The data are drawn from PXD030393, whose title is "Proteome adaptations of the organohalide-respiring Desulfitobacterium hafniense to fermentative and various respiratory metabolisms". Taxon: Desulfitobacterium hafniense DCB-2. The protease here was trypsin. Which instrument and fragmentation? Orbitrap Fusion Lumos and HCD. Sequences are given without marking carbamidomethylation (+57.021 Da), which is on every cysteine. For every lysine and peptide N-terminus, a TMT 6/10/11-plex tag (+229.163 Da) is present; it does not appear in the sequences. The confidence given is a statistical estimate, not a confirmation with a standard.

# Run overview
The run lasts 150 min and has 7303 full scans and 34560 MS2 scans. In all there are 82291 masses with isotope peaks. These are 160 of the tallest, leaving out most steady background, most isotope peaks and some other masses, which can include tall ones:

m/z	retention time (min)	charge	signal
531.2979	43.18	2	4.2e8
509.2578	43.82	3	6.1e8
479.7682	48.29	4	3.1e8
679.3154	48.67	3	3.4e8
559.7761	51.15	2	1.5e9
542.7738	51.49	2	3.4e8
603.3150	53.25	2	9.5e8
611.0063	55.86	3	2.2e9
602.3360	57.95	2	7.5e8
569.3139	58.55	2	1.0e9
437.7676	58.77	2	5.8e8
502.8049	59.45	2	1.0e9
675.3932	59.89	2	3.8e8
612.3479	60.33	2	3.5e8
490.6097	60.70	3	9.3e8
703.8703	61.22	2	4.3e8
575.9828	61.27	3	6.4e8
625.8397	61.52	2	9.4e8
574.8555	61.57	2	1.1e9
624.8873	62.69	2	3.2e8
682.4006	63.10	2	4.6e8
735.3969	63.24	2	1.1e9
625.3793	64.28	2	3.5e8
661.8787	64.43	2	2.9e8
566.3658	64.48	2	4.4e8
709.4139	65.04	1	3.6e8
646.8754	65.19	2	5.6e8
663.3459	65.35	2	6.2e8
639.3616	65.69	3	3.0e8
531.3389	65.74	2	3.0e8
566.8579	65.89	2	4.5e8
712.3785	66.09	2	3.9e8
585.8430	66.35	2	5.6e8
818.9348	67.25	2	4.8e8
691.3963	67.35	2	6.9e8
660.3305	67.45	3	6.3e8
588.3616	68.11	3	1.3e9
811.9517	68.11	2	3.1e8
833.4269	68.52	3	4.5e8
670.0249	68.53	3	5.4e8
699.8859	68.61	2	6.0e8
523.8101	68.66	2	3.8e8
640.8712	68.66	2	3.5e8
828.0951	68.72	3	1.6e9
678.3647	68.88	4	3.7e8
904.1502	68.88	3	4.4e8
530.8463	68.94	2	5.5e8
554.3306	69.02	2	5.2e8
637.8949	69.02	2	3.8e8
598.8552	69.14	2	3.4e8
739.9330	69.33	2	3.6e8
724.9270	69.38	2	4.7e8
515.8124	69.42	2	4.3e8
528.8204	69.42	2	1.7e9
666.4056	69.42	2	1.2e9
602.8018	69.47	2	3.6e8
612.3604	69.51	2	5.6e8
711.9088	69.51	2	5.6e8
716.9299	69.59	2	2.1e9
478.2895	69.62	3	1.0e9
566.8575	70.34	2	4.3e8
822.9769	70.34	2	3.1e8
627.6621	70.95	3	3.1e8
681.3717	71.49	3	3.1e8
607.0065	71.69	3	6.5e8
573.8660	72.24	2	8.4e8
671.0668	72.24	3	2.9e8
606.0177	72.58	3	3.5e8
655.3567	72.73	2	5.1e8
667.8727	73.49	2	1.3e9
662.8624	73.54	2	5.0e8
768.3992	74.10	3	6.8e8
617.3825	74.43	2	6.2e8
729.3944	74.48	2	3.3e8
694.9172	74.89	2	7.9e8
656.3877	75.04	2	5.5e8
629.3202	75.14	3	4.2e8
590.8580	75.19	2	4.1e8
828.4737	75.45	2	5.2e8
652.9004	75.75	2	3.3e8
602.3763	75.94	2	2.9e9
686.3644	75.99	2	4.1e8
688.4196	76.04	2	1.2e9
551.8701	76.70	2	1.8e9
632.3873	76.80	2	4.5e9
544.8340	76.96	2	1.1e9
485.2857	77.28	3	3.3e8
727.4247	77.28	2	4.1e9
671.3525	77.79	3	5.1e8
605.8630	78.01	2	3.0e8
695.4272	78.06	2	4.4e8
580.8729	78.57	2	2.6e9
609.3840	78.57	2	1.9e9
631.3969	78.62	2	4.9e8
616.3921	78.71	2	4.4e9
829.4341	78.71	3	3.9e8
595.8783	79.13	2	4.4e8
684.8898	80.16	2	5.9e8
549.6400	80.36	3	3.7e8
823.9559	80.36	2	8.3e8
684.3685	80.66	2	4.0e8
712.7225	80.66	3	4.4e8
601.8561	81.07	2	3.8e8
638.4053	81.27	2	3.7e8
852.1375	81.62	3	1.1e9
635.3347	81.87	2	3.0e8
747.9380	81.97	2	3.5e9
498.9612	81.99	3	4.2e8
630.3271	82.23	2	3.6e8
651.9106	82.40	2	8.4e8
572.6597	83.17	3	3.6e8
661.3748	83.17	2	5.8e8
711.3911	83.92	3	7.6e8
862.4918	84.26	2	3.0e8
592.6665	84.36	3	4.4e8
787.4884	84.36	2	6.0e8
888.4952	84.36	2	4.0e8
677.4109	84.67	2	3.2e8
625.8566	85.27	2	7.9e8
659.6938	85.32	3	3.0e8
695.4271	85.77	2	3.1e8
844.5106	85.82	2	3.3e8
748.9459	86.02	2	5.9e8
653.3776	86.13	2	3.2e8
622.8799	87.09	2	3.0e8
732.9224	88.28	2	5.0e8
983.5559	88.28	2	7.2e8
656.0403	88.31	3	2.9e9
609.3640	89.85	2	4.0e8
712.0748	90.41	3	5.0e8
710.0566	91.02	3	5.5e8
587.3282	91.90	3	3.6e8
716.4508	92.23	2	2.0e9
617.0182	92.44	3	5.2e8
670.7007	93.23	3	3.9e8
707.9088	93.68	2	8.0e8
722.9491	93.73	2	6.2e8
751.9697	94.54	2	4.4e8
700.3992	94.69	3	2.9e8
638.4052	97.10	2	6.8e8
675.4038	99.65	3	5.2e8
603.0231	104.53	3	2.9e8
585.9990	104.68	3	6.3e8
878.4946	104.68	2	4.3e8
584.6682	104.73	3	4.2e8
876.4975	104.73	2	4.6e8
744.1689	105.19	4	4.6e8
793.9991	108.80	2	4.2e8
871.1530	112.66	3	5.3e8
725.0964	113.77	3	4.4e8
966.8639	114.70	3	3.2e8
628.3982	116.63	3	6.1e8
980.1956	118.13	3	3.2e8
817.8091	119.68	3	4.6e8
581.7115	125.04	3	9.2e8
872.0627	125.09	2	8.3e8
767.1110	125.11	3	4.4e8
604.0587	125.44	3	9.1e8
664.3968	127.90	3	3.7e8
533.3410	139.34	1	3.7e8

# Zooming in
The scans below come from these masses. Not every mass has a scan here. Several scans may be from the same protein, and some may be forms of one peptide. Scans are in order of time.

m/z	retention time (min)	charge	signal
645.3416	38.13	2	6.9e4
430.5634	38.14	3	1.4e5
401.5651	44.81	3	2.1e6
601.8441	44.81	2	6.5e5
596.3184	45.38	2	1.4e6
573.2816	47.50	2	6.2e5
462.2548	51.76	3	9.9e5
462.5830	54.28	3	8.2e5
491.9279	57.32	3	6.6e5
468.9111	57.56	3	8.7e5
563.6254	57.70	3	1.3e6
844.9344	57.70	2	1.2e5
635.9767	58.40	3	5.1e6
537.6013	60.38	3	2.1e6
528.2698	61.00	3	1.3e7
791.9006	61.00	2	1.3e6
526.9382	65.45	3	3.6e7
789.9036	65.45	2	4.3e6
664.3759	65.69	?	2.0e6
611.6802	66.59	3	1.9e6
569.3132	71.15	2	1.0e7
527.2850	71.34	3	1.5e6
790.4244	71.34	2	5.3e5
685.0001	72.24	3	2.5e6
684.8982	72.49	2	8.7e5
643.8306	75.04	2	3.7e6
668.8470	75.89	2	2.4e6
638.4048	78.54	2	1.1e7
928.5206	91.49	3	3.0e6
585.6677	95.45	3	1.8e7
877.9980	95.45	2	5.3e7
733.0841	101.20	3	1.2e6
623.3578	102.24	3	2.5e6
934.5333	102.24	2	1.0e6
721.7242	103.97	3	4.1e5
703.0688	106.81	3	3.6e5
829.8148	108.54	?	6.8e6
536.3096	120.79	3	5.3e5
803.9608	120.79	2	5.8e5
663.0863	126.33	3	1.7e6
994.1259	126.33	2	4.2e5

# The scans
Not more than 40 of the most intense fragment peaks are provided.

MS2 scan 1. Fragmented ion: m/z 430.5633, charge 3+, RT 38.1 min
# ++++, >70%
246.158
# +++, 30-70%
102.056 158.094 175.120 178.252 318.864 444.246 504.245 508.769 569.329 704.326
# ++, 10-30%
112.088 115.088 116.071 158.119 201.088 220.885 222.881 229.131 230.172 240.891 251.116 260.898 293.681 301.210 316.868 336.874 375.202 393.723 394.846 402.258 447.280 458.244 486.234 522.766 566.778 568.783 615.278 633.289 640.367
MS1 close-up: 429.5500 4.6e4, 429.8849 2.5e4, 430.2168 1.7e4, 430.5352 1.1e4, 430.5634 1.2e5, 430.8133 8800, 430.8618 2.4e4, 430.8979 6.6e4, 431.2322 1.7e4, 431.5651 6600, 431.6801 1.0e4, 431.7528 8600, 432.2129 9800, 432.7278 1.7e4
Best hit: AERAEEEAR
Certainty: almost certain
Alternative assignments: none found
Identified fragments:
246.16	y(2)
175.12	y(1)
504.25	y(4)
704.33	y(6)
569.33	b(3)-NH3
102.06	immonium E
158.09	y(1)-NH3
522.77	b(7) 2+
458.24	b(6) 2+
301.21	b(1)
230.17	cleaved tag
633.29	y(5)
640.37	b(4)-NH3
615.28	y(5)-H2O
375.20	y(3)
112.09	immonium R-NH3
293.68	b(3) 2+
393.72	b(5) 2+
201.09	int. AE
402.26	a(2)
229.13	y(2)-NH3
486.23	y(4)-H2O

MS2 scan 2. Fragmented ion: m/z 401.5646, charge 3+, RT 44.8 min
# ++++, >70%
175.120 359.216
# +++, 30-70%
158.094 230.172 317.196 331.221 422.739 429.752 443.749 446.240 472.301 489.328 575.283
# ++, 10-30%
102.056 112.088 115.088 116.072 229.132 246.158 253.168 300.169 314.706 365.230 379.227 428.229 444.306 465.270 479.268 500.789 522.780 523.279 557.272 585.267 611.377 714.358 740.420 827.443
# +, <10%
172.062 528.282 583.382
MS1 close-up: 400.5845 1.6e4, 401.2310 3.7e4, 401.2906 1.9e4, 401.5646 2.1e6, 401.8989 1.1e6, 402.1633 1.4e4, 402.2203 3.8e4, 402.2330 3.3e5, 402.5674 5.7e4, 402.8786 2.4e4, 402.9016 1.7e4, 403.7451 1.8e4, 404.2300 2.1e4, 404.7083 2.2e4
Best hit: ELREEAAR
Certainty: almost certain
Alternative assignments: none found
Identified fragments:
175.12	y(1)
359.22	b(1)
317.20	y(3)
575.28	y(5)
422.74	y(7) 2+
443.75	b(5) 2+
446.24	y(4)
230.17	cleaved tag
158.09	y(1)-NH3
331.22	a(1)
472.30	b(2)
102.06	immonium E
611.38	b(3)-NH3
112.09	immonium R-NH3
557.27	y(5)-H2O
714.36	y(6)-NH3
246.16	y(2)
229.13	y(2)-NH3
827.44	y(7)-NH3
428.23	y(4)-H2O
314.71	b(3) 2+
740.42	b(4)-NH3
479.27	b(6) 2+
379.23	b(4) 2+
444.31	a(2)
300.17	y(3)-NH3
528.28	int. LREE

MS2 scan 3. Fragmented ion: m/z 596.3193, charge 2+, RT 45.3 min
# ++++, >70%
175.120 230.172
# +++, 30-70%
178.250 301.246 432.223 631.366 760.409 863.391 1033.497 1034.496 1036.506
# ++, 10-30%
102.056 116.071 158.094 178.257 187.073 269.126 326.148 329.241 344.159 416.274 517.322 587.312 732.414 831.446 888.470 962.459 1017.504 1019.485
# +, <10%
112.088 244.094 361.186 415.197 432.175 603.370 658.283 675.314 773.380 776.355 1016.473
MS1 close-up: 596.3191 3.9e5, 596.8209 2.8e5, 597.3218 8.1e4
Best hit: VSTNEAGER
Certainty: almost certain
Alternative assignments: none found
Identified fragments:
230.17	cleaved tag
175.12	y(1)
863.39	y(8)
760.41	b(5)
432.22	y(4)
631.37	b(4)
301.25	a(1)
158.09	y(1)-NH3
732.41	a(5)
329.24	b(1)
344.16	y(3)-NH3
888.47	b(7)
831.45	b(6)
1017.50	b(8)
102.06	immonium E
416.27	b(2)
187.07	int. GE
587.31	precursor-H2O 2+
517.32	b(3)
658.28	y(6)-NH3
415.20	y(4)-NH3
603.37	a(4)
244.09	int. NE
361.19	y(3)
776.36	y(7)
112.09	immonium R-NH3
675.31	y(6)
432.18	int. STNE

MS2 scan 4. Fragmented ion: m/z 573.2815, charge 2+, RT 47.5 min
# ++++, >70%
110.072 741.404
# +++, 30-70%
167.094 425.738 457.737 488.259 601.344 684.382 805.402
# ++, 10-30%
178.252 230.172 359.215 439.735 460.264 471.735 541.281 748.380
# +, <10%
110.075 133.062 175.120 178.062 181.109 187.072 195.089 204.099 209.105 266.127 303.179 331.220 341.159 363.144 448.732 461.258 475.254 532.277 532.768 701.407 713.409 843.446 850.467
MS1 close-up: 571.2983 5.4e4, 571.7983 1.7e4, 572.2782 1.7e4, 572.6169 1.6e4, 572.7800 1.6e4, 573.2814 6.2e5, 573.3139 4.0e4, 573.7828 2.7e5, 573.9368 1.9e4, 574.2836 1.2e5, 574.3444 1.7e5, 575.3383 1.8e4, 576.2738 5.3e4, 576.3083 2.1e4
Best hit: EELM(ox)GHAN
Certainty: almost certain
Alternative assignments: none found
Identified fragments:
110.07	immonium H
741.40	b(5)-CH4SO
601.34	b(3)
805.40	b(5)
488.26	b(2)
167.09	int. GH-CO
684.38	b(4)-CH4SO
748.38	b(4)
460.26	a(2)
471.74	b(6) 2+
541.28	precursor-CH4SO 2+
230.17	cleaved tag
359.22	b(1)
209.11	int. HA
195.09	int. GH
331.22	a(1)
187.07	y(2)-NH3
133.06	y(1)
341.16	y(3)
181.11	int. HA-CO
204.10	y(2)
266.13	int. GHA

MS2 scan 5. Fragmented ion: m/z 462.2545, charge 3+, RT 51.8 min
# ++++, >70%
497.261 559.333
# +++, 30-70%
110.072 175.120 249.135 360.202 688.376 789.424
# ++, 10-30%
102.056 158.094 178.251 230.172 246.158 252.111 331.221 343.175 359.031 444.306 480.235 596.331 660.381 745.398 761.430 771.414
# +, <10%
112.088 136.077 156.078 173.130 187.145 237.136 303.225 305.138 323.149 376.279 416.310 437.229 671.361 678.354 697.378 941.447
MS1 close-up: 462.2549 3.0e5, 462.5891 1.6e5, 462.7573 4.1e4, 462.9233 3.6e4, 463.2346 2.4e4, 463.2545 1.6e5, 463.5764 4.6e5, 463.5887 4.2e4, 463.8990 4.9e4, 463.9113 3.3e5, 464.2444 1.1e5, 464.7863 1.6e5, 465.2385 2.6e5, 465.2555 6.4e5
Best hit: TIDETVHNAR
Certainty: almost certain
Alternative assignments: none found
Identified fragments:
559.33	b(3)
497.26	y(4)
688.38	b(4)
110.07	immonium H
360.20	y(3)
249.14	y(4) 2+
175.12	y(1)
789.42	b(5)
230.17	cleaved tag
331.22	b(1)
596.33	y(5)
444.31	b(2)
246.16	y(2)
771.41	b(5)-H2O
252.11	int. HN
660.38	a(4)
158.09	y(1)-NH3
343.18	y(3)-NH3
761.43	a(5)
480.24	y(4)-NH3
102.06	immonium E
697.38	y(6)
237.14	int. VH
941.45	y(8)
416.31	a(2)
303.23	a(1)
112.09	immonium R-NH3
323.15	int. HNA

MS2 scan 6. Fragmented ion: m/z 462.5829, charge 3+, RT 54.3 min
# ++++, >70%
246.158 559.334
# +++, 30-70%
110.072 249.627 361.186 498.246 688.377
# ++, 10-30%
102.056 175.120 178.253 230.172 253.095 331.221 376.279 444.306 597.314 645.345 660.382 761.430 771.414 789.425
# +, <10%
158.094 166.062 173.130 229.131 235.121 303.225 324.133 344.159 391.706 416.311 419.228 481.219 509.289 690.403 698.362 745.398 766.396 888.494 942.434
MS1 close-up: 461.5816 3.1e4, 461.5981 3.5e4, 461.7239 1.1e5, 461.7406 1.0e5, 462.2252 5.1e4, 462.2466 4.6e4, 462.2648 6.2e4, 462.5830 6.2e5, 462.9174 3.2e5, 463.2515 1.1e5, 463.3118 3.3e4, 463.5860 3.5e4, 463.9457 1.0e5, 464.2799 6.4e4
Relative to scan 5, the neutral mass is about 0.99 Da heavier. Shared peaks include that scan's b(1), b(2), b(3), b(4), b(5), y(1) and y(2). Moved by the same mass, divided by the ion's charge: that scan's y(3) to 361.19, y(4) to 498.25, y(4) 2+ to 249.63, y(5) to 597.31, y(6) to 698.36.
Best hit: TIDETVHN(deam)AR
Certainty: almost certain
Alternative assignments: none found
Identified fragments:
246.16	y(2)
559.33	b(3)
110.07	immonium H
688.38	b(4)
498.25	y(4)
249.63	y(4) 2+
361.19	y(3)
175.12	y(1)
230.17	cleaved tag
789.43	b(5)
331.22	b(1)
444.31	b(2)
253.10	int. HN(deam)
771.41	b(5)-H2O
597.31	y(5)
660.38	a(4)
102.06	immonium E
761.43	a(5)
158.09	y(1)-NH3
698.36	y(6)
416.31	a(2)
303.23	a(1)
229.13	y(2)-NH3
481.22	y(4)-NH3
942.43	y(8)
344.16	y(3)-NH3
888.49	b(6)
324.13	int. HN(deam)A

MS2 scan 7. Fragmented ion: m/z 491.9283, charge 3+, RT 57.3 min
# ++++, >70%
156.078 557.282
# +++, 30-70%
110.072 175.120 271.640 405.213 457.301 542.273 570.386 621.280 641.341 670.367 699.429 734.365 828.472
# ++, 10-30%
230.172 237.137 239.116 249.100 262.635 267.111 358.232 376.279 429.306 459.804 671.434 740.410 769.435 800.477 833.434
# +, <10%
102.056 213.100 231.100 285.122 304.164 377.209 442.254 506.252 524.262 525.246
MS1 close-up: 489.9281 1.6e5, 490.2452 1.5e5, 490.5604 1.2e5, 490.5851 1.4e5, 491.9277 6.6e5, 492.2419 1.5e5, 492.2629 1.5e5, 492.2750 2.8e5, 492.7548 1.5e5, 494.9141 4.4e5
Best hit: M(ox)EDIVVHTER
Certainty: almost certain
Alternative assignments: none found
Identified fragments:
557.28	b(3)-CH4SO
110.07	immonium H
621.28	b(3)
542.27	y(4)
641.34	y(5)
670.37	b(4)-CH4SO
734.37	b(4)
405.21	y(3)
175.12	y(1)
271.64	y(4) 2+
769.44	b(5)-CH4SO
230.17	cleaved tag
740.41	y(6)
237.14	int. VH
833.43	b(5)
239.12	int. HT
262.64	y(4)-H2O 2+
377.21	b(1)
525.25	y(4)-NH3
442.25	b(2)-CH4SO
506.25	b(2)
102.06	immonium E
304.16	y(2)
524.26	y(4)-H2O
231.10	int. TE

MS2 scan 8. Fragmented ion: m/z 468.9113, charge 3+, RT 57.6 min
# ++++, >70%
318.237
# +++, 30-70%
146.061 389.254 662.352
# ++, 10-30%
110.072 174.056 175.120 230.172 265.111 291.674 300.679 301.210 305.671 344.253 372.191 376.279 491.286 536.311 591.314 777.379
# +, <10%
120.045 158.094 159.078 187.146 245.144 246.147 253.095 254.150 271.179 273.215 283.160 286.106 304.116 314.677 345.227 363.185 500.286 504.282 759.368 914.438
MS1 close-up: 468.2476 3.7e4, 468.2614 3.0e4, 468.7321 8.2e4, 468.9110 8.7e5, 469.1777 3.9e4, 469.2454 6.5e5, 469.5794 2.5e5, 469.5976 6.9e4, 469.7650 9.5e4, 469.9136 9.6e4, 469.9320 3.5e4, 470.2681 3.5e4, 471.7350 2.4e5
Best hit: AW(kyn)HDASDTIR
Certainty: highly likely
Alternative assignments: none found
Identified fragments:
662.35	y(6)
389.25	y(3)
777.38	y(7)
175.12	y(1)
372.19	b(4) 2+
110.07	immonium H
305.67	b(3)-H2O 2+
491.29	b(2)
591.31	y(5)
230.17	cleaved tag
301.21	b(1)
504.28	y(4)
314.68	b(3) 2+
363.19	b(4)-H2O 2+
253.10	int. HD
914.44	y(8)
271.18	y(2)-NH3
304.12	int. SDT
273.22	a(1)
159.08	int. AS
158.09	y(1)-NH3
286.11	int. SDT-H2O
759.37	y(7)-H2O

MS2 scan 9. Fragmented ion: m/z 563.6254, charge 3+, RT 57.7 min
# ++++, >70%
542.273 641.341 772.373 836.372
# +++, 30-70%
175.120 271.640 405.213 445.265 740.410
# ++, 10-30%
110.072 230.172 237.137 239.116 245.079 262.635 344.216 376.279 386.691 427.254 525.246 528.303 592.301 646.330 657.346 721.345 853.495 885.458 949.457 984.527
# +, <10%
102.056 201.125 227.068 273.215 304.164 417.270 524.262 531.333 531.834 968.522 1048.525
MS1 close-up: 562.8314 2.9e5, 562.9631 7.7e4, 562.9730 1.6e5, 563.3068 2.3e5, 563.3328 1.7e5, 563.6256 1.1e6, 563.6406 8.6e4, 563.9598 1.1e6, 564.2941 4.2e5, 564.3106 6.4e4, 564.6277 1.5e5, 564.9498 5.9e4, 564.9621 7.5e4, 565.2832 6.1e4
Relative to scan 7, this peptide measures about 215.09 Da heavier. The peaks in common include that scan's y(1), y(2), y(3), y(4), y(4) 2+, y(5) and y(6). Shifted by that mass: that scan's b(1) to 592.30 (b(3) here), b(2) to 721.35 (b(4) here), b(3) to 836.37 (b(5) here), b(4) to 949.46 (b(6) here), b(5) to 1048.53 (b(7) here).
Best hit: NTM(ox)EDIVVHTER
Certainty: almost certain
Alternative assignments: none found
Identified fragments:
772.37	b(5)-CH4SO
836.37	b(5)
641.34	y(5)
542.27	y(4)
740.41	y(6)
405.21	y(3)
445.27	b(2)
175.12	y(1)
271.64	y(4) 2+
110.07	immonium H
885.46	b(6)-CH4SO
949.46	b(6)
592.30	b(3)
237.14	int. VH
230.17	cleaved tag
344.22	b(1)
262.64	y(4)-H2O 2+
721.35	b(4)
528.30	b(3)-CH4SO
853.50	y(7)
239.12	int. HT
245.08	int. ED
525.25	y(4)-NH3
984.53	b(7)-CH4SO
657.35	b(4)-CH4SO
427.25	y(7) 2+
304.16	y(2)
1048.53	b(7)
227.07	int. ED-H2O
524.26	y(4)-H2O
417.27	a(2)
968.52	y(8)
102.06	immonium E

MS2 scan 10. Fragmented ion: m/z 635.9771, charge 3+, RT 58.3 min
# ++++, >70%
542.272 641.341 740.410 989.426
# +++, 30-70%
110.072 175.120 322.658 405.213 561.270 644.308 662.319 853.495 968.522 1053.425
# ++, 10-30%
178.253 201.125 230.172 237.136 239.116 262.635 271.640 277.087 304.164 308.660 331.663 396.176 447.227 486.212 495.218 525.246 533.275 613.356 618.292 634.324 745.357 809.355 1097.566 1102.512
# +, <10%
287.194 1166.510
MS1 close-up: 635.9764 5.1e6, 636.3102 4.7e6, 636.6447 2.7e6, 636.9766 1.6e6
Compared with scan 9, this peptide measures about 217.06 Da heavier. Recurring here: that scan's y(2), y(3), y(4), y(4) 2+, y(5), y(6), y(7) and y(8). Moved by the same mass: that scan's b(1) to 561.27 (b(3) here), b(2) to 662.32 (b(4) here), b(3) to 809.36 (b(5) here), b(5) to 1053.43 (b(7) here), b(6) to 1166.51 (b(8) here).
Best hit: GCNTM(ox)EDIVVHTER
Certainty: almost certain
Alternative assignments: none found
Identified fragments:
641.34	y(5)
740.41	y(6)
989.43	b(7)-CH4SO
542.27	y(4)
561.27	b(3)
662.32	b(4)
1053.43	b(7)
175.12	y(1)
853.50	y(7)
405.21	y(3)
644.31	b(4)-H2O
968.52	y(8)
110.07	immonium H
447.23	b(2)
634.32	a(4)
1097.57	y(9)
271.64	y(4) 2+
237.14	int. VH
533.28	a(3)
809.36	b(5)
525.25	y(4)-NH3
239.12	int. HT
745.36	b(5)-CH4SO
304.16	y(2)
1102.51	b(8)-CH4SO
262.64	y(4)-H2O 2+
230.17	cleaved tag
277.09	int. M(ox)E
287.19	b(1)
1166.51	b(8)

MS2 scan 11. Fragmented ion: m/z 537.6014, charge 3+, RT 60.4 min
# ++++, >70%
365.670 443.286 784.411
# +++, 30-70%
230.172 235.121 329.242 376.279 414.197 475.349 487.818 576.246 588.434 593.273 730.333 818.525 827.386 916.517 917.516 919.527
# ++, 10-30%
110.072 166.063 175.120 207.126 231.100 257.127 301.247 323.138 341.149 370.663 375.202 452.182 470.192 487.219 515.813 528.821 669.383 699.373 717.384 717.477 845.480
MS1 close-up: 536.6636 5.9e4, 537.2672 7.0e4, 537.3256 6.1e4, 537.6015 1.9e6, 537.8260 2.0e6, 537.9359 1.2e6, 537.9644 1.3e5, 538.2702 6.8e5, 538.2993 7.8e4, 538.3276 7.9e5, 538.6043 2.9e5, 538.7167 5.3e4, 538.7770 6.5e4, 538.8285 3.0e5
Best hit: VNPEDPHW(diox)AER
Certainty: highly likely
Alternative assignments: none found
Identified fragments:
443.29	b(2)
784.41	b(5)
365.67	y(5) 2+
593.27	y(4)
730.33	y(5)
230.17	cleaved tag
576.25	y(4)-NH3
827.39	y(6)
235.12	int. PH
414.20	y(6) 2+
329.24	b(1)
110.07	immonium H
175.12	y(1)
375.20	y(3)
301.25	a(1)
669.38	b(4)
207.13	int. PH-CO
323.14	int. NPE-H2O
341.15	int. NPE

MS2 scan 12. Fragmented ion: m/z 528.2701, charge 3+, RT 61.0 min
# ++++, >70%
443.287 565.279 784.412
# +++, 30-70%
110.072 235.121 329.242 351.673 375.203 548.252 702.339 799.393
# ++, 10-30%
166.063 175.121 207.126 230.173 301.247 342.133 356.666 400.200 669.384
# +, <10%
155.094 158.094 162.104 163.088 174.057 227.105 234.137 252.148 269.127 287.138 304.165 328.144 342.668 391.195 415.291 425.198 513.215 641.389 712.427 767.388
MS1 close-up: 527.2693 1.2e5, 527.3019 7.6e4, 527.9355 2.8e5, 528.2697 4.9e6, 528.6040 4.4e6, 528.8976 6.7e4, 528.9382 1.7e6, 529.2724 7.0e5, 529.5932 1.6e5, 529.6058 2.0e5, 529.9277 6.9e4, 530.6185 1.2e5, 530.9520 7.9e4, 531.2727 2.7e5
Relative to scan 11, the neutral mass is about 27.99 Da lighter. The peaks in common include that scan's b(1), b(2), b(4), b(5), y(1) and y(3). Shifted by that mass, divided by the ion's charge: scan 11's y(4) to 565.28, y(5) to 702.34, y(5) 2+ to 351.67, y(6) to 799.39, y(6) 2+ to 400.20.
Best hit: VNPEDPHW(kyn)AER
Certainty: highly likely
Alternative assignments: none found
Identified fragments:
443.29	b(2)
565.28	y(4)
784.41	b(5)
351.67	y(5) 2+
702.34	y(5)
235.12	int. PH
548.25	y(4)-NH3
329.24	b(1)
110.07	immonium H
375.20	y(3)
799.39	y(6)
230.17	cleaved tag
175.12	y(1)
400.20	y(6) 2+
301.25	a(1)
207.13	int. PH-CO
669.38	b(4)
342.13	int. PED
328.14	int. HW(kyn)
415.29	a(2)
641.39	a(4)
767.39	b(5)-NH3
158.09	y(1)-NH3
425.20	int. PHW(kyn)
304.17	y(2)
342.67	y(5)-H2O 2+
227.11	int. PE
391.20	y(6)-H2O 2+
287.14	y(2)-NH3

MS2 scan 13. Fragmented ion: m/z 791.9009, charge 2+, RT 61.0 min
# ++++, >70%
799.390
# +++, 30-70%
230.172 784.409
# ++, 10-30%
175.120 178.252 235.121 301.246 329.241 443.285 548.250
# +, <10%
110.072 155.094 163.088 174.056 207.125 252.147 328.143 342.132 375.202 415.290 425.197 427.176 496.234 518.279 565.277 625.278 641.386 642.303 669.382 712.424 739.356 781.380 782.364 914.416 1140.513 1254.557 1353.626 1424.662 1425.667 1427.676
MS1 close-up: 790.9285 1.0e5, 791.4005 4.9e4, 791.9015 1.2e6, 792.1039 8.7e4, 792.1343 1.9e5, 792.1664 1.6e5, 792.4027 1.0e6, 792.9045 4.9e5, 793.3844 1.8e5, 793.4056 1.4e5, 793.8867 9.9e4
Same neutral mass as scan 12, at another charge and at about the same time. The peaks in common include scan 12's b(1), b(2), b(4), b(5), y(1), y(3), y(4) and y(6).
Best hit: VNPEDPHW(kyn)AER
Certainty: highly likely
Alternative assignments: none found
Identified fragments:
799.39	y(6)
784.41	b(5)
230.17	cleaved tag
443.29	b(2)
329.24	b(1)
301.25	a(1)
548.25	y(4)-NH3
175.12	y(1)
235.12	int. PH
782.36	y(6)-NH3
425.20	int. PHW(kyn)
1254.56	y(10)
1140.51	y(9)
110.07	immonium H
625.28	int. PHW(kyn)AE
415.29	a(2)
669.38	b(4)
207.13	int. PH-CO
328.14	int. HW(kyn)
342.13	int. PED
496.23	int. PHW(kyn)A
375.20	y(3)
781.38	y(6)-H2O
565.28	y(4)
914.42	y(7)
641.39	a(4)

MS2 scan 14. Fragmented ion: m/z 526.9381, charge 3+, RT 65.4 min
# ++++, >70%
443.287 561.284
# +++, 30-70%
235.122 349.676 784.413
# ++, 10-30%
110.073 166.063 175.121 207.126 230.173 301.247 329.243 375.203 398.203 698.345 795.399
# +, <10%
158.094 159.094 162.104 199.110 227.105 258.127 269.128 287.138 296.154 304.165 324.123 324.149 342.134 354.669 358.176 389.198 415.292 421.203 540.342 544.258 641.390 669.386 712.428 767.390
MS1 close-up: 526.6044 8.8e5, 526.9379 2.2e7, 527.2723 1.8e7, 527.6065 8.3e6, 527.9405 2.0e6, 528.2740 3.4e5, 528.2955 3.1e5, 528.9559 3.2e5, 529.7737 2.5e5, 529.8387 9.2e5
Against scan 13, the neutral mass is about 3.99 Da lighter. The peaks in common include scan 13's b(1), b(2), b(4), b(5), y(1) and y(3). Shifted by that mass: scan 13's y(4) to 561.28, y(6) to 795.40.
Best hit: VNPEDPHWAER
Certainty: almost certain
Alternative assignments: none found
Identified fragments:
561.28	y(4)
443.29	b(2)
349.68	y(5) 2+
784.41	b(5)
235.12	int. PH
375.20	y(3)
110.07	immonium H
698.35	y(5)
175.12	y(1)
329.24	b(1)
230.17	cleaved tag
398.20	y(6) 2+
207.13	int. PH-CO
795.40	y(6)
301.25	a(1)
669.39	b(4)
324.15	int. HW
342.13	int. PED
296.15	int. HW-CO
415.29	a(2)
544.26	y(4)-NH3
641.39	a(4)
159.09	immonium W
287.14	y(2)-NH3
304.17	y(2)
358.18	y(3)-NH3
158.09	y(1)-NH3
389.20	y(6)-H2O 2+
421.20	int. PHW
227.11	int. PE
258.13	int. WA
767.39	b(5)-NH3
324.12	int. PED-H2O
199.11	int. PE-CO
540.34	b(3)

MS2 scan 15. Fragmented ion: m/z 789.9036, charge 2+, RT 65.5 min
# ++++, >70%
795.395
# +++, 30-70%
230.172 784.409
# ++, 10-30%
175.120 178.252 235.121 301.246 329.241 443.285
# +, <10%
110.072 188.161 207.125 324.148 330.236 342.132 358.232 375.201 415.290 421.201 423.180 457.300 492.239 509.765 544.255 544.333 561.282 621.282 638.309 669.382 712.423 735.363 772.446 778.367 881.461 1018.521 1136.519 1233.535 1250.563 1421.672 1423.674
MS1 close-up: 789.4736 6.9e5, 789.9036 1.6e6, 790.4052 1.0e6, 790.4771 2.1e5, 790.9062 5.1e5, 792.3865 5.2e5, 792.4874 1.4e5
Same neutral mass as scan 14, at another charge and at about the same time. The peaks in common include scan 14's b(1), b(2), b(4), b(5), y(1), y(3), y(4) and y(6).
Best hit: VNPEDPHWAER
Certainty: almost certain
Alternative assignments: none found
Identified fragments:
795.40	y(6)
230.17	cleaved tag
784.41	b(5)
235.12	int. PH
443.29	b(2)
329.24	b(1)
301.25	a(1)
175.12	y(1)
778.37	y(6)-NH3
621.28	int. PHWAE
1136.52	y(9)
1250.56	y(10)
110.07	immonium H
421.20	int. PHW
415.29	a(2)
669.38	b(4)
544.26	y(4)-NH3
207.13	int. PH-CO
492.24	int. PHWA
324.15	int. HW
881.46	b(6)
561.28	y(4)
1233.54	y(10)-NH3
342.13	int. PED
1018.52	b(7)
509.77	b(7) 2+
375.20	y(3)

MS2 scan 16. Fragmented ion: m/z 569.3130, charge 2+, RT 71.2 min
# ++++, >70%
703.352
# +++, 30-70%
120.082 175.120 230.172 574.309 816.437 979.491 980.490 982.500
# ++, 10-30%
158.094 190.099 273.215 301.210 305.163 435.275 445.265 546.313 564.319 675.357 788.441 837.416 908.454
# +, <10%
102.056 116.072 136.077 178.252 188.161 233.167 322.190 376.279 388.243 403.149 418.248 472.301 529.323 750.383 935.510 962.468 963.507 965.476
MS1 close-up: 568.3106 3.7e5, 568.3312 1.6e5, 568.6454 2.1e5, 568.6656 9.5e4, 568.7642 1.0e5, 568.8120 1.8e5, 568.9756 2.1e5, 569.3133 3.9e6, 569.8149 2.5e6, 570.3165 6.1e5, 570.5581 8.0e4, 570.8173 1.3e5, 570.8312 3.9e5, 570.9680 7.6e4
Best hit: ASGEELFR
Certainty: almost certain
Alternative assignments: none found
Identified fragments:
703.35	b(5)
175.12	y(1)
574.31	b(4)
230.17	cleaved tag
816.44	b(6)
120.08	immonium F
675.36	y(5)-H2O
435.28	y(3)
837.42	y(7)
305.16	y(2)-NH3
158.09	y(1)-NH3
546.31	y(4)-H2O
564.32	y(4)
301.21	b(1)
788.44	a(6)
445.27	b(3)
273.22	a(1)
102.06	immonium E
388.24	b(2)
403.15	int. SGEE
750.38	y(6)
322.19	y(2)
418.25	y(3)-NH3
935.51	a(7)
963.51	b(7)

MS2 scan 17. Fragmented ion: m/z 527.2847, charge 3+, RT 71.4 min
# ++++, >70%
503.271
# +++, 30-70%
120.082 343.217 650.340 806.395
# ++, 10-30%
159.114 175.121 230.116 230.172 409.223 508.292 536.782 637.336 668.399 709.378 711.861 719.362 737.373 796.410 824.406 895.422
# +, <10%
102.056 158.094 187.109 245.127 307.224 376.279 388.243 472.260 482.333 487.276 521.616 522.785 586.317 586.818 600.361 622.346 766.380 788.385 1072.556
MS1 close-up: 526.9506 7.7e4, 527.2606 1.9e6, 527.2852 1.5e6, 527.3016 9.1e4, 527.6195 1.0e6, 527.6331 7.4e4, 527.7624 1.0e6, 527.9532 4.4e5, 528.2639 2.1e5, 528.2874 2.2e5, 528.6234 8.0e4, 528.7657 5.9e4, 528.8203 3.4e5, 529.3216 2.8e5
Best hit: IRADEEEVFSR
Certainty: almost certain
Alternative assignments: none found
Identified fragments:
120.08	immonium F
343.22	b(4) 2+
536.78	b(7) 2+
175.12	y(1)
895.42	y(7)
508.29	y(4)
668.40	b(4)-NH3
409.22	y(3)
637.34	y(5)
230.17	cleaved tag
1072.56	b(7)
586.82	b(8) 2+ isotope
586.32	b(8) 2+
102.06	immonium E
766.38	y(6)
472.26	b(6) 2+
245.13	y(2)-NH3
158.09	y(1)-NH3
482.33	b(2)-NH3

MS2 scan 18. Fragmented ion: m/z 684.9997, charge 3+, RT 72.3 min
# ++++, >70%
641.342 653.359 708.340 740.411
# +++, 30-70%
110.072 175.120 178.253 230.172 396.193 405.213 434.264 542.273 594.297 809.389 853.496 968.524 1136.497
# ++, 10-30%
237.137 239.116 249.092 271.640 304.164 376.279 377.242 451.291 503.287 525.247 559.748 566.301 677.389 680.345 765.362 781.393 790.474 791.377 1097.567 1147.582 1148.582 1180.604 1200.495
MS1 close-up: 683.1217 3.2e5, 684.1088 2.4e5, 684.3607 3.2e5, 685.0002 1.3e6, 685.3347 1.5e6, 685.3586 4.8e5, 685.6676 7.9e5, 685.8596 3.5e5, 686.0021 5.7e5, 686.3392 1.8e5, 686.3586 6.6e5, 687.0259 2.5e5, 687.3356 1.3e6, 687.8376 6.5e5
Relative to scan 10, this peptide measures about 147.07 Da heavier. Shared peaks include that scan's y(3), y(4), y(4) 2+, y(5), y(6), y(7), y(8) and y(9). Shifted by that mass: that scan's b(1) to 434.26 (b(2) here), b(2) to 594.30 (b(3) here), b(3) to 708.34 (b(4) here), b(4) to 809.39 (b(5) here), b(7) to 1200.50 (b(8) here).
Best hit: FGCNTM(ox)EDIVVHTER
Certainty: almost certain
Alternative assignments: none found
Identified fragments:
740.41	y(6)
641.34	y(5)
708.34	b(4)
175.12	y(1)
230.17	cleaved tag
542.27	y(4)
594.30	b(3)
1136.50	b(8)-CH4SO
853.50	y(7)
110.07	immonium H
809.39	b(5)
405.21	y(3)
968.52	y(8)
434.26	b(2)
304.16	y(2)
791.38	b(5)-H2O
566.30	a(3)
1097.57	y(9)
1200.50	b(8)
271.64	y(4) 2+
680.35	a(4)
781.39	a(5)
237.14	int. VH
377.24	b(1)
525.25	y(4)-NH3
239.12	int. HT
249.09	int. TM(ox)
1180.60	y(10)-CH4SO

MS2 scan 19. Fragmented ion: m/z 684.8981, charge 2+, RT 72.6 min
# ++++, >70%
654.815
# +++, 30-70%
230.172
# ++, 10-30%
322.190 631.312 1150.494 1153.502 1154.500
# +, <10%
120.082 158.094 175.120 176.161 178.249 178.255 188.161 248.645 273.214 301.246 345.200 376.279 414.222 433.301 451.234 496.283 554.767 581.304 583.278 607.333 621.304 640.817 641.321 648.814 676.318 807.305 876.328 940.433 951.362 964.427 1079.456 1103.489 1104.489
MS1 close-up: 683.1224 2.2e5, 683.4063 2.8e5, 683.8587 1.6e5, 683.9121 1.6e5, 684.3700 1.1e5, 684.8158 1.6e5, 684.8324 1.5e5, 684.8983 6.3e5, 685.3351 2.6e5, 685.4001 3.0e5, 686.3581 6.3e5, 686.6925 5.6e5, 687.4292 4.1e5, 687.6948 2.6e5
Best hit: VYDVETGK
Certainty: highly likely
Alternative assignments: none found
Identified fragments:
230.17	cleaved tag
433.30	y(2)
376.28	y(1)
607.33	b(3)
301.25	a(1)

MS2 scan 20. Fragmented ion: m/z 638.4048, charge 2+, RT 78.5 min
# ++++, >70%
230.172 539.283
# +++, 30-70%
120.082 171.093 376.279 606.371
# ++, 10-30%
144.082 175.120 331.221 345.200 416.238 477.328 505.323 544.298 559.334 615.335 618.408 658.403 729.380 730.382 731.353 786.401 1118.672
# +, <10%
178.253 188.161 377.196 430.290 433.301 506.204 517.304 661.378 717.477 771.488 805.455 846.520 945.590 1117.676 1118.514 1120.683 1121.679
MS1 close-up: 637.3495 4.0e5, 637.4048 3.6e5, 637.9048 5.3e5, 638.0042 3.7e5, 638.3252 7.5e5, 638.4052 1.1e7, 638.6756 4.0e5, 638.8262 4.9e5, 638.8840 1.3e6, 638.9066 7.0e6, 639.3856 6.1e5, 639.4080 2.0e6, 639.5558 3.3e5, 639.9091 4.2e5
Best hit: TVEVLEK
Certainty: almost certain
Alternative assignments: none found
Identified fragments:
230.17	cleaved tag
376.28	y(1)
559.33	b(3)
331.22	b(1)
658.40	b(4)
618.41	y(3)
505.32	y(2)
717.48	y(4)
846.52	y(5)
430.29	b(2)
771.49	b(5)
945.59	y(6)

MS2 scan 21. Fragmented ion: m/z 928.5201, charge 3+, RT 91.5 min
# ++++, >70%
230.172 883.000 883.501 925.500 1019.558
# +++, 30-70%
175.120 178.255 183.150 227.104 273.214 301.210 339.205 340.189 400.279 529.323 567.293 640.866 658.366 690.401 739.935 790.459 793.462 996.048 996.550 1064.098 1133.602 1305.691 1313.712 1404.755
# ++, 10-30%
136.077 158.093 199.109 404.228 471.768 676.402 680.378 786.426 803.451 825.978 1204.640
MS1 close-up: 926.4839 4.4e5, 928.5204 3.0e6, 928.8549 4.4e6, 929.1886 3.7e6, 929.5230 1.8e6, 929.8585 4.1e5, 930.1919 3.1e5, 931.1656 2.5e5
Best hit: AVEEQRPIQVVTANPELIYATGR
Certainty: almost certain
Alternative assignments: none found
Identified fragments:
883.50	b(14) 2+ isotope
925.50	b(6)-NH3
1019.56	y(9)
883.00	b(14) 2+
230.17	cleaved tag
1305.69	y(12)
529.32	b(3)
227.10	int. PE
340.19	int. PEL
658.37	b(4)
996.55	b(16) 2+ isotope
793.46	y(7)
301.21	b(1)
790.46	b(12) 2+
640.87	b(9) 2+
400.28	b(2)
739.94	b(11) 2+
175.12	y(1)
567.29	y(5)
690.40	b(10) 2+
339.21	int. PIQ
996.05	b(16) 2+
1404.76	y(13)
273.21	a(1)
1133.60	y(10)
825.98	b(13) 2+
1204.64	y(11)
680.38	y(6)
471.77	b(6) 2+
158.09	y(1)-NH3
136.08	immonium Y
786.43	b(5)
199.11	int. PE-CO
404.23	y(4)

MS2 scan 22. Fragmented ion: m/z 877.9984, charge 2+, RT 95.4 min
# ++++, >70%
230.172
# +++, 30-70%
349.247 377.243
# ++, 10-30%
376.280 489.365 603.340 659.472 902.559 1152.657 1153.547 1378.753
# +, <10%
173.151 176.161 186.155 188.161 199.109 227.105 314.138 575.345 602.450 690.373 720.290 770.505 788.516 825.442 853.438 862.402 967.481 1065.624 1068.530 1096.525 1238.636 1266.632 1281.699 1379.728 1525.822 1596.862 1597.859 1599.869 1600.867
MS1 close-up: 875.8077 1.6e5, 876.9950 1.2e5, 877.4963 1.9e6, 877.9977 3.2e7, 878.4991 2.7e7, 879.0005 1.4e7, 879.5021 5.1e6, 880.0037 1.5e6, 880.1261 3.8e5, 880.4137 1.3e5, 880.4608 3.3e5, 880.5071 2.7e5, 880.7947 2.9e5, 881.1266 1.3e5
Best hit: FPESYNEGLLK
Certainty: almost certain
Alternative assignments: none found
Identified fragments:
230.17	cleaved tag
377.24	b(1)
349.25	a(1)
1378.75	y(10)
376.28	y(1)
659.47	y(4)
489.37	y(2)
1153.55	b(8)
902.56	y(6)
1152.66	y(8)
603.34	b(3)
788.52	y(5)
690.37	b(4)
314.14	int. PES
1266.63	b(9)
1096.53	b(7)
227.11	int. PE
967.48	b(6)
1065.62	y(7)
602.45	y(3)
1238.64	a(9)
853.44	b(5)
825.44	a(5)
575.35	a(3)
1379.73	b(10)
1068.53	a(7)
199.11	int. PE-CO
770.51	y(5)-H2O
720.29	int. PESYNE
1281.70	y(9)

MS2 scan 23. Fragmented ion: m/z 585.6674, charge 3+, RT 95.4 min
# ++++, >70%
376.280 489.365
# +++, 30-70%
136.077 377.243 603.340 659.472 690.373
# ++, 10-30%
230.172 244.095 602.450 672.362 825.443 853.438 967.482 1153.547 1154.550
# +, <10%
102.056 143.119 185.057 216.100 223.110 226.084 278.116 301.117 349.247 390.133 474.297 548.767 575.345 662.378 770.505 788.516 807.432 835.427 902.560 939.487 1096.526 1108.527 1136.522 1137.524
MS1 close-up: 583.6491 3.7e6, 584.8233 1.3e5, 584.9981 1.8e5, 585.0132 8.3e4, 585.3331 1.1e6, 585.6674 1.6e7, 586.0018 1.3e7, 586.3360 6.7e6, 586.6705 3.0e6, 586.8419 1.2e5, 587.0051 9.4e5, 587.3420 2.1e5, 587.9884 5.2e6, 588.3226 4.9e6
The same neutral mass as scan 22, at another charge and at about the same time. The peaks in common include that scan's b(7), b(8), y(1), y(2), y(3), y(4), y(5) and y(6).
Best hit: FPESYNEGLLK
Certainty: almost certain
Alternative assignments: none found
Identified fragments:
489.37	y(2)
376.28	y(1)
690.37	b(4)
136.08	immonium Y
377.24	b(1)
659.47	y(4)
603.34	b(3)
230.17	cleaved tag
672.36	b(4)-H2O
853.44	b(5)
1154.55	b(8) isotope
1153.55	b(8)
825.44	a(5)
967.48	b(6)
602.45	y(3)
244.10	int. NE
662.38	a(4)
349.25	a(1)
226.08	int. NE-H2O
788.52	y(5)
575.35	a(3)
835.43	b(5)-H2O
1137.52	b(8)-NH3 isotope
278.12	int. YN
1136.52	b(8)-NH3
1096.53	b(7)
301.12	int. NEG
102.06	immonium E
770.51	y(5)-H2O
902.56	y(6)
939.49	a(6)
216.10	int. NE-CO
474.30	b(2)

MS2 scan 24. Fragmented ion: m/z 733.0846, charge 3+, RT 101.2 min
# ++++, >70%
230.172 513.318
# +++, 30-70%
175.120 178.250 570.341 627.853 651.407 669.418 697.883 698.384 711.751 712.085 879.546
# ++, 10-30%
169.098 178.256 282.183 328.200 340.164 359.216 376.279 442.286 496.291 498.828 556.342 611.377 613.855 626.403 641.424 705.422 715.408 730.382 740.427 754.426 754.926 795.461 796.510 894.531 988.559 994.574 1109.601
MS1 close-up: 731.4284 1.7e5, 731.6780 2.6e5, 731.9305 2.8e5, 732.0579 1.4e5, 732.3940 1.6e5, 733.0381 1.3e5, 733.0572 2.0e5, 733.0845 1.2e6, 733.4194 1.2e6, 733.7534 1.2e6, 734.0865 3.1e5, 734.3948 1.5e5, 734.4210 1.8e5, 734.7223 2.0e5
Best hit: ELRPSVLDDM(ox)GLIPALGR
Certainty: highly likely
Alternative assignments: none found
Identified fragments:
230.17	cleaved tag
513.32	y(5)
712.09	precursor-CH4SO 3+ isotope
627.85	b(9) 2+
570.34	b(8) 2+
711.75	precursor-CH4SO 3+
879.55	y(9)-CH4SO
175.12	y(1)
994.57	y(10)-CH4SO
796.51	y(8)
359.22	b(1)
496.29	y(5)-NH3
626.40	y(6)
1109.60	y(11)-CH4SO
795.46	b(5)-NH3
611.38	b(3)-NH3
894.53	b(6)-NH3
282.18	int. IPA
328.20	y(3)-NH3

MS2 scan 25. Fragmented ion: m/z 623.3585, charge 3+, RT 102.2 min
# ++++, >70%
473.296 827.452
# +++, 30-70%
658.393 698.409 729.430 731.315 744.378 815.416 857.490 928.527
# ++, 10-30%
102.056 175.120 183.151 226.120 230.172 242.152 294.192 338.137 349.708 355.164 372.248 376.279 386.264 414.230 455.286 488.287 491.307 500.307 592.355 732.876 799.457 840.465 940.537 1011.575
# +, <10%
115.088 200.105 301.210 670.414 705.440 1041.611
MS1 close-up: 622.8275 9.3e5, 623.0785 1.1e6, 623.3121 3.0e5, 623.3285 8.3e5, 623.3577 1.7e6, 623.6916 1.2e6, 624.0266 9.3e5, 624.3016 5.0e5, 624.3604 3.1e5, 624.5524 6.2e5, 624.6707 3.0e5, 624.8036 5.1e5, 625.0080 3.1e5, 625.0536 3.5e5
Best hit: GVSPQELAQAGLALER
Certainty: almost certain
Alternative assignments: none found
Identified fragments:
473.30	b(3)
827.45	b(6)
658.39	y(6)
729.43	y(7)
698.41	b(5)
857.49	y(8)
928.53	y(9)
175.12	y(1)
230.17	cleaved tag
386.26	b(2)
226.12	int. PQ
455.29	b(3)-H2O
799.46	a(6)
488.29	y(4)
840.47	y(8)-NH3
355.16	int. PQE
940.54	b(7)
242.15	int. AGL
102.06	immonium E
1011.58	b(8)
200.11	int. AQ
670.41	a(5)
1041.61	y(10)

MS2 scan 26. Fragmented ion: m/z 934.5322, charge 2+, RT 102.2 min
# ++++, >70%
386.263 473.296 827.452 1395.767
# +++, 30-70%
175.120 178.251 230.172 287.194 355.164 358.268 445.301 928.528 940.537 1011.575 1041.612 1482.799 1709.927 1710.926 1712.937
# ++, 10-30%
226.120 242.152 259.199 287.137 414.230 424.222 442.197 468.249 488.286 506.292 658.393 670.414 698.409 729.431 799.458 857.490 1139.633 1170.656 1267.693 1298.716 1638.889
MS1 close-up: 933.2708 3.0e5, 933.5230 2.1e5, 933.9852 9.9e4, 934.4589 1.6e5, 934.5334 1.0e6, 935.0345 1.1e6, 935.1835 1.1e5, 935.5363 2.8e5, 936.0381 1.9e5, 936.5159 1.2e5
Same neutral mass as scan 25, at another charge and at about the same time. Shared peaks include scan 25's b(8), y(1), y(4), y(6), y(7), y(8), y(9) and y(10).
Best hit: GVSPQELAQAGLALER
Certainty: almost certain
Alternative assignments: none found
Identified fragments:
1395.77	y(13)
473.30	b(3)
827.45	b(6)
386.26	b(2)
230.17	cleaved tag
358.27	a(2)
287.19	b(1)
175.12	y(1)
1482.80	y(14)
1011.58	b(8)
1041.61	y(10)
940.54	b(7)
928.53	y(9)
445.30	a(3)
355.16	int. PQE
1170.66	y(11)
226.12	int. PQ
698.41	b(5)
1139.63	b(9)
658.39	y(6)
799.46	a(6)
729.43	y(7)
1267.69	b(11)
287.14	y(2)-NH3
259.20	a(1)
488.29	y(4)
857.49	y(8)
442.20	int. SPQE
670.41	a(5)
1298.72	y(12)
242.15	int. AGL
468.25	int. PQEL

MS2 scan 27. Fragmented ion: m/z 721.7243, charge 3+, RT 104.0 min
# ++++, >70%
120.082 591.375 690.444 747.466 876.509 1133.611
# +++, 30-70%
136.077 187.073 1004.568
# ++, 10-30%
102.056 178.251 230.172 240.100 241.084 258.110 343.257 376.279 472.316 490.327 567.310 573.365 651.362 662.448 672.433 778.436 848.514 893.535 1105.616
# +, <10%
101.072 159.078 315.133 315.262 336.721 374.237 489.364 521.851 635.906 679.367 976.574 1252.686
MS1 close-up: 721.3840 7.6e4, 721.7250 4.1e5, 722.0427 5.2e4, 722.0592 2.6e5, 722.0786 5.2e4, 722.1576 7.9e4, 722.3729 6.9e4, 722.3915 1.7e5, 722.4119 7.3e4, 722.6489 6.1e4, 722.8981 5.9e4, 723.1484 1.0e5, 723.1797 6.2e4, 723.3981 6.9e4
Best hit: NTFSVYEM(ox)INETLK
Certainty: less likely
Alternative assignments: none found
Identified fragments:
120.08	immonium F
136.08	immonium Y
230.17	cleaved tag
102.06	immonium E
376.28	y(1)
778.44	b(5)
651.36	a(4)
679.37	b(4)
489.36	y(2)

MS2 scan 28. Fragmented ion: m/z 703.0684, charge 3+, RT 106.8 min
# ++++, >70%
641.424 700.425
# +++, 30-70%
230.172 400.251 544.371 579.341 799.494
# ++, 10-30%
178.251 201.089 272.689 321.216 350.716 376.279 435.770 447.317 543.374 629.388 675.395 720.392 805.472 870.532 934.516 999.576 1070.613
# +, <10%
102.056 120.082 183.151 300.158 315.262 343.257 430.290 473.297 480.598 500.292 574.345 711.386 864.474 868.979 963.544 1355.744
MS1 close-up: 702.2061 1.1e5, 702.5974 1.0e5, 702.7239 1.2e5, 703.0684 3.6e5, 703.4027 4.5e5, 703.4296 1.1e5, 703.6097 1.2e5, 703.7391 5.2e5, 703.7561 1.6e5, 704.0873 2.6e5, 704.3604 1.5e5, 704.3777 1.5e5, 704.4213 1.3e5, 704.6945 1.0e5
Best hit: TVIFDEPLVGLDPHGIR
Certainty: highly likely
Alternative assignments: none found
Identified fragments:
230.17	cleaved tag
579.34	y(5)
934.52	b(6)
805.47	b(5)
543.37	b(3)
120.08	immonium F
864.47	y(8)
102.06	immonium E
963.54	y(9)
430.29	b(2)
Likely interfering peptide: ITNAAVAEALDGLPPAK (3+, m/z 703.75): y(1) 376.28, y(2) 447.32, y(3) 544.37, b(4) 629.39, y(4) 641.42, b(5) 700.43, b(6) 799.49, b(7) 870.53, b(8) 999.58, b(9) 1070.61, b(12) 1355.74

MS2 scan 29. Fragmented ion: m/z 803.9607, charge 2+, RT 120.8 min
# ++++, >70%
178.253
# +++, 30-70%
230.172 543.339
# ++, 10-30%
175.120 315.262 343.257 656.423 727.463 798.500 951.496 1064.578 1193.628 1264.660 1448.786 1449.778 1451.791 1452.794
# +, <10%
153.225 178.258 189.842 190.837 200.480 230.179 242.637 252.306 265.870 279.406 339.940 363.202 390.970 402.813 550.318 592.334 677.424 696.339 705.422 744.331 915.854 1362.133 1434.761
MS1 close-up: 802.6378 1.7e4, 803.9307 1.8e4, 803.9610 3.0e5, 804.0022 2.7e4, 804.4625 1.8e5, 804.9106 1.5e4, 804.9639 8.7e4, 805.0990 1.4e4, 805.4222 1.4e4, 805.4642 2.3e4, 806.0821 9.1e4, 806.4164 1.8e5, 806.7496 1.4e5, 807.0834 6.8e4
Best hit: IAEIAALFGETSR
Certainty: almost certain
Alternative assignments: none found
Identified fragments:
230.17	cleaved tag
543.34	b(3)
798.50	b(6)
1264.66	y(12)
343.26	b(1)
727.46	b(5)
1064.58	y(10)
656.42	b(4)
175.12	y(1)
951.50	y(9)
1193.63	y(11)
315.26	a(1)
696.34	y(6)
363.20	y(3)

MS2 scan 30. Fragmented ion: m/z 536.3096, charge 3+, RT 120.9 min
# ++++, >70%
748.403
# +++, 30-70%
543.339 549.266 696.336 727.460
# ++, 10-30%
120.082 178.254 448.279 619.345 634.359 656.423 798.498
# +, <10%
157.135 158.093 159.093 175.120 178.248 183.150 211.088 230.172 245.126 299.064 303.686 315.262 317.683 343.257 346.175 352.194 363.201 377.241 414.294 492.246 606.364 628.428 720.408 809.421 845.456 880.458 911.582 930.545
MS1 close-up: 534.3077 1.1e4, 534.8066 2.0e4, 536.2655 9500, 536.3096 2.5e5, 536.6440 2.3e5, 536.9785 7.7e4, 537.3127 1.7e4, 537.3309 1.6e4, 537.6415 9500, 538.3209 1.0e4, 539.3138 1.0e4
Same neutral mass as scan 29, at another charge and at about the same time. Shared peaks include scan 29's b(1), b(3), b(4), b(5), b(6), y(1), y(3) and y(6).
Best hit: IAEIAALFGETSR
Certainty: almost certain
Alternative assignments: none found
Identified fragments:
543.34	b(3)
549.27	y(5)
727.46	b(5)
696.34	y(6)
656.42	b(4)
798.50	b(6)
120.08	immonium F
809.42	y(7)
230.17	cleaved tag
175.12	y(1)
880.46	y(8)
414.29	b(2)
343.26	b(1)
363.20	y(3)
911.58	b(7)
492.25	y(4)
245.13	y(2)-NH3
158.09	y(1)-NH3
628.43	a(4)
346.18	y(3)-NH3
315.26	a(1)

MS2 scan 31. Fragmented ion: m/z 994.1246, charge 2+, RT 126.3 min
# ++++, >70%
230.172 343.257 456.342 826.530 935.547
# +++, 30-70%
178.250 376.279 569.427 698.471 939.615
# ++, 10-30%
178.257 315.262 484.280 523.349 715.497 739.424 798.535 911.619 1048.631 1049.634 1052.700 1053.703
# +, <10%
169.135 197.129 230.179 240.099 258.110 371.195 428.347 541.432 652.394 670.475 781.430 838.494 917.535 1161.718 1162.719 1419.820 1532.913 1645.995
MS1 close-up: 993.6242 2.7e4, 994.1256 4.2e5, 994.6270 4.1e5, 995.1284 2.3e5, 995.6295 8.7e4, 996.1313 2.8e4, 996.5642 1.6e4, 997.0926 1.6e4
Best hit: LLLEQLIPVSEFK
Certainty: almost certain
Alternative assignments: none found
Identified fragments:
935.55	y(6)
230.17	cleaved tag
826.53	b(5)
456.34	b(2)
343.26	b(1)
939.62	b(6)
698.47	b(4)
569.43	b(3)
376.28	y(1)
523.35	y(2)
739.42	y(4)
315.26	a(1)
1053.70	b(7) isotope
1052.70	b(7)
798.54	a(5)
1049.63	y(7) isotope
1048.63	y(7)
911.62	a(6)
484.28	int. LLEQ
371.20	int. LEQ
652.39	y(3)
670.48	a(4)
428.35	a(2)
1162.72	y(8) isotope
258.11	int. EQ
917.54	y(6)-H2O
838.49	y(5)
197.13	int. PV
1161.72	y(8)
169.14	int. PV-CO
541.43	a(3)
240.10	int. EQ-H2O

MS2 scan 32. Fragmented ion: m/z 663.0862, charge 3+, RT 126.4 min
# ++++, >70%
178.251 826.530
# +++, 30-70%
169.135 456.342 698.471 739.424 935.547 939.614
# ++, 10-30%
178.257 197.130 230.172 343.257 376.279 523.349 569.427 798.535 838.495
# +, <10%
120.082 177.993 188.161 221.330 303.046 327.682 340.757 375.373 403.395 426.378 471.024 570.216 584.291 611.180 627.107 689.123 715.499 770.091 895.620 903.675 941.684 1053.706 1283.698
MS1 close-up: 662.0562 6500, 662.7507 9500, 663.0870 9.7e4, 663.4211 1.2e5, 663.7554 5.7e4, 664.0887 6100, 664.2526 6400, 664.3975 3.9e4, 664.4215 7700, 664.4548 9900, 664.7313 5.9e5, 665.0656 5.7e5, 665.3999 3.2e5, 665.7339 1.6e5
Same neutral mass as scan 31, at another charge and at about the same time. Shared peaks include that scan's b(4), b(5), b(6), y(1), y(2), y(4), y(5) and y(6).
Best hit: LLLEQLIPVSEFK
Certainty: almost certain
Alternative assignments: none found
Identified fragments:
826.53	b(5)
698.47	b(4)
935.55	y(6)
739.42	y(4)
169.14	int. PV-CO
939.61	b(6)
456.34	b(2)
376.28	y(1)
523.35	y(2)
569.43	b(3)
230.17	cleaved tag
197.13	int. PV
343.26	b(1)
798.54	a(5)
838.50	y(5)
120.08	immonium F

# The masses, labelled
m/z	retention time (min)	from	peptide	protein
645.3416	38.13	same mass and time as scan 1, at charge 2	AERAEEEAR	codY
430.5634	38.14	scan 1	AERAEEEAR	codY
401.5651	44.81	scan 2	ELREEAAR	Transketolase domain protein (B8FYY8)
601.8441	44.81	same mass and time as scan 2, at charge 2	ELREEAAR	Transketolase domain protein (B8FYY8)
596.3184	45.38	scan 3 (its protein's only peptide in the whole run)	VSTNEAGER	MucB/RseB N-terminal domain-containing protein (B8FZS6) (rests on one peptide)
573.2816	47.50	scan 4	EELM(ox)GHAN	Cupin 2 conserved barrel domain protein (B8FWW6)
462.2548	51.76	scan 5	TIDETVHNAR	Cupin 2 conserved barrel domain protein (B8FWW6)
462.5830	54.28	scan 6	TIDETVHN(deam)AR	Cupin 2 conserved barrel domain protein (B8FWW6)
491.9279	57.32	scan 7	M(ox)EDIVVHTER	codY
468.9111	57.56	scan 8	AW(kyn)HDASDTIR	Alkyl hydroperoxide reductase C (B8FTZ4)
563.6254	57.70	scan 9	NTM(ox)EDIVVHTER	codY
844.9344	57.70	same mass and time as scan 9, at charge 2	NTM(ox)EDIVVHTER	codY
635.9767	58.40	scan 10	GCNTM(ox)EDIVVHTER	codY
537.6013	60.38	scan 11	VNPEDPHW(diox)AER	Transketolase domain protein (B8FYY8)
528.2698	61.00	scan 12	VNPEDPHW(kyn)AER	Transketolase domain protein (B8FYY8)
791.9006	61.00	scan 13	VNPEDPHW(kyn)AER	Transketolase domain protein (B8FYY8)
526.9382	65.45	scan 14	VNPEDPHWAER	Transketolase domain protein (B8FYY8)
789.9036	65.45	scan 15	VNPEDPHWAER	Transketolase domain protein (B8FYY8)
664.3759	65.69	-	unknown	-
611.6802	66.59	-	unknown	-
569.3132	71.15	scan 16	ASGEELFR	dnaG
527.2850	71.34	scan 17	IRADEEEVFSR	Capsule synthesis protein CapA domain-containing protein (B8FWZ7)
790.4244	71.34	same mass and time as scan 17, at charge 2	IRADEEEVFSR	Capsule synthesis protein CapA domain-containing protein (B8FWZ7)
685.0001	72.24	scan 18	FGCNTM(ox)EDIVVHTER	codY
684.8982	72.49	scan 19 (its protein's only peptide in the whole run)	VYDVETGK	Dimethylsulfoxide reductase, chain B (B8FWS2) (rests on one peptide)
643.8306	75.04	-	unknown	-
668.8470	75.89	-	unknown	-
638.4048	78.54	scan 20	TVEVLEK	Capsule synthesis protein CapA domain-containing protein (B8FWZ7)
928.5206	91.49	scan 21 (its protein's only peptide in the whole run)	AVEEQRPIQVVTANPELIYATGR	N-acetylglucosaminyldiphosphoundecaprenol N-acetyl-beta-D-mannosaminyltransferase (B8FZ05) (rests on one peptide)
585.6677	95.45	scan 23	FPESYNEGLLK	codY
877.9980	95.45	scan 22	FPESYNEGLLK	codY
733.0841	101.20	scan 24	ELRPSVLDDM(ox)GLIPALGR	Oxygen sensor histidine kinase NreB (B8G136)
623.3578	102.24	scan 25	GVSPQELAQAGLALER	dnaG
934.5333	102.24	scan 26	GVSPQELAQAGLALER	dnaG
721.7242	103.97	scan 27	NTFSVYEM(ox)INETLK (only a guess)	Oxygen sensor histidine kinase NreB (B8G136), if the peptide is right
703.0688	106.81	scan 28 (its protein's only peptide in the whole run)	TVIFDEPLVGLDPHGIR	ABC transporter related (B8G2K1) (rests on one peptide)
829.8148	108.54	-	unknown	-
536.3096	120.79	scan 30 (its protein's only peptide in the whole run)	IAEIAALFGETSR	Putative transcriptional regulator, ArsR family (B8FPD9) (rests on one peptide)
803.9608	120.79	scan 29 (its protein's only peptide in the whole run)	IAEIAALFGETSR	Putative transcriptional regulator, ArsR family (B8FPD9) (rests on one peptide)
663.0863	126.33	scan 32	LLLEQLIPVSEFK	dnaG
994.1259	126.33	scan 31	LLLEQLIPVSEFK	dnaG

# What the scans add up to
- Scans 1, 7, 9, 10, 18, 22 and 23: 6 peptides of Global transcriptional regulator CodY (codY, B8FRG7). These scans cover residues 58-83 and 161-169 of its 262 residues.
- Scans 2, 11, 12, 13, 14 and 15: 2 peptides of Transketolase domain protein (Dhaf_4745, B8FYY8). These scans cover residues 50-60 and 268-275 of its 277 residues.
- Scans 4, 5 and 6: 2 peptides of Cupin 2 conserved barrel domain protein (Dhaf_0788, B8FWW6). These scans cover residues 5-14 and 29-36 of its 114 residues.
- Scans 16, 25, 26, 31 and 32: 3 peptides of DNA primase (dnaG, B8FTY2). These scans cover residues 177-192, 444-451 and 491-503 of its 614 residues.
- Scans 17 and 20: 2 peptides of Capsule synthesis protein CapA domain-containing protein (Dhaf_0820, B8FWZ7). These scans cover residues 165-171 and 387-397 of its 429 residues.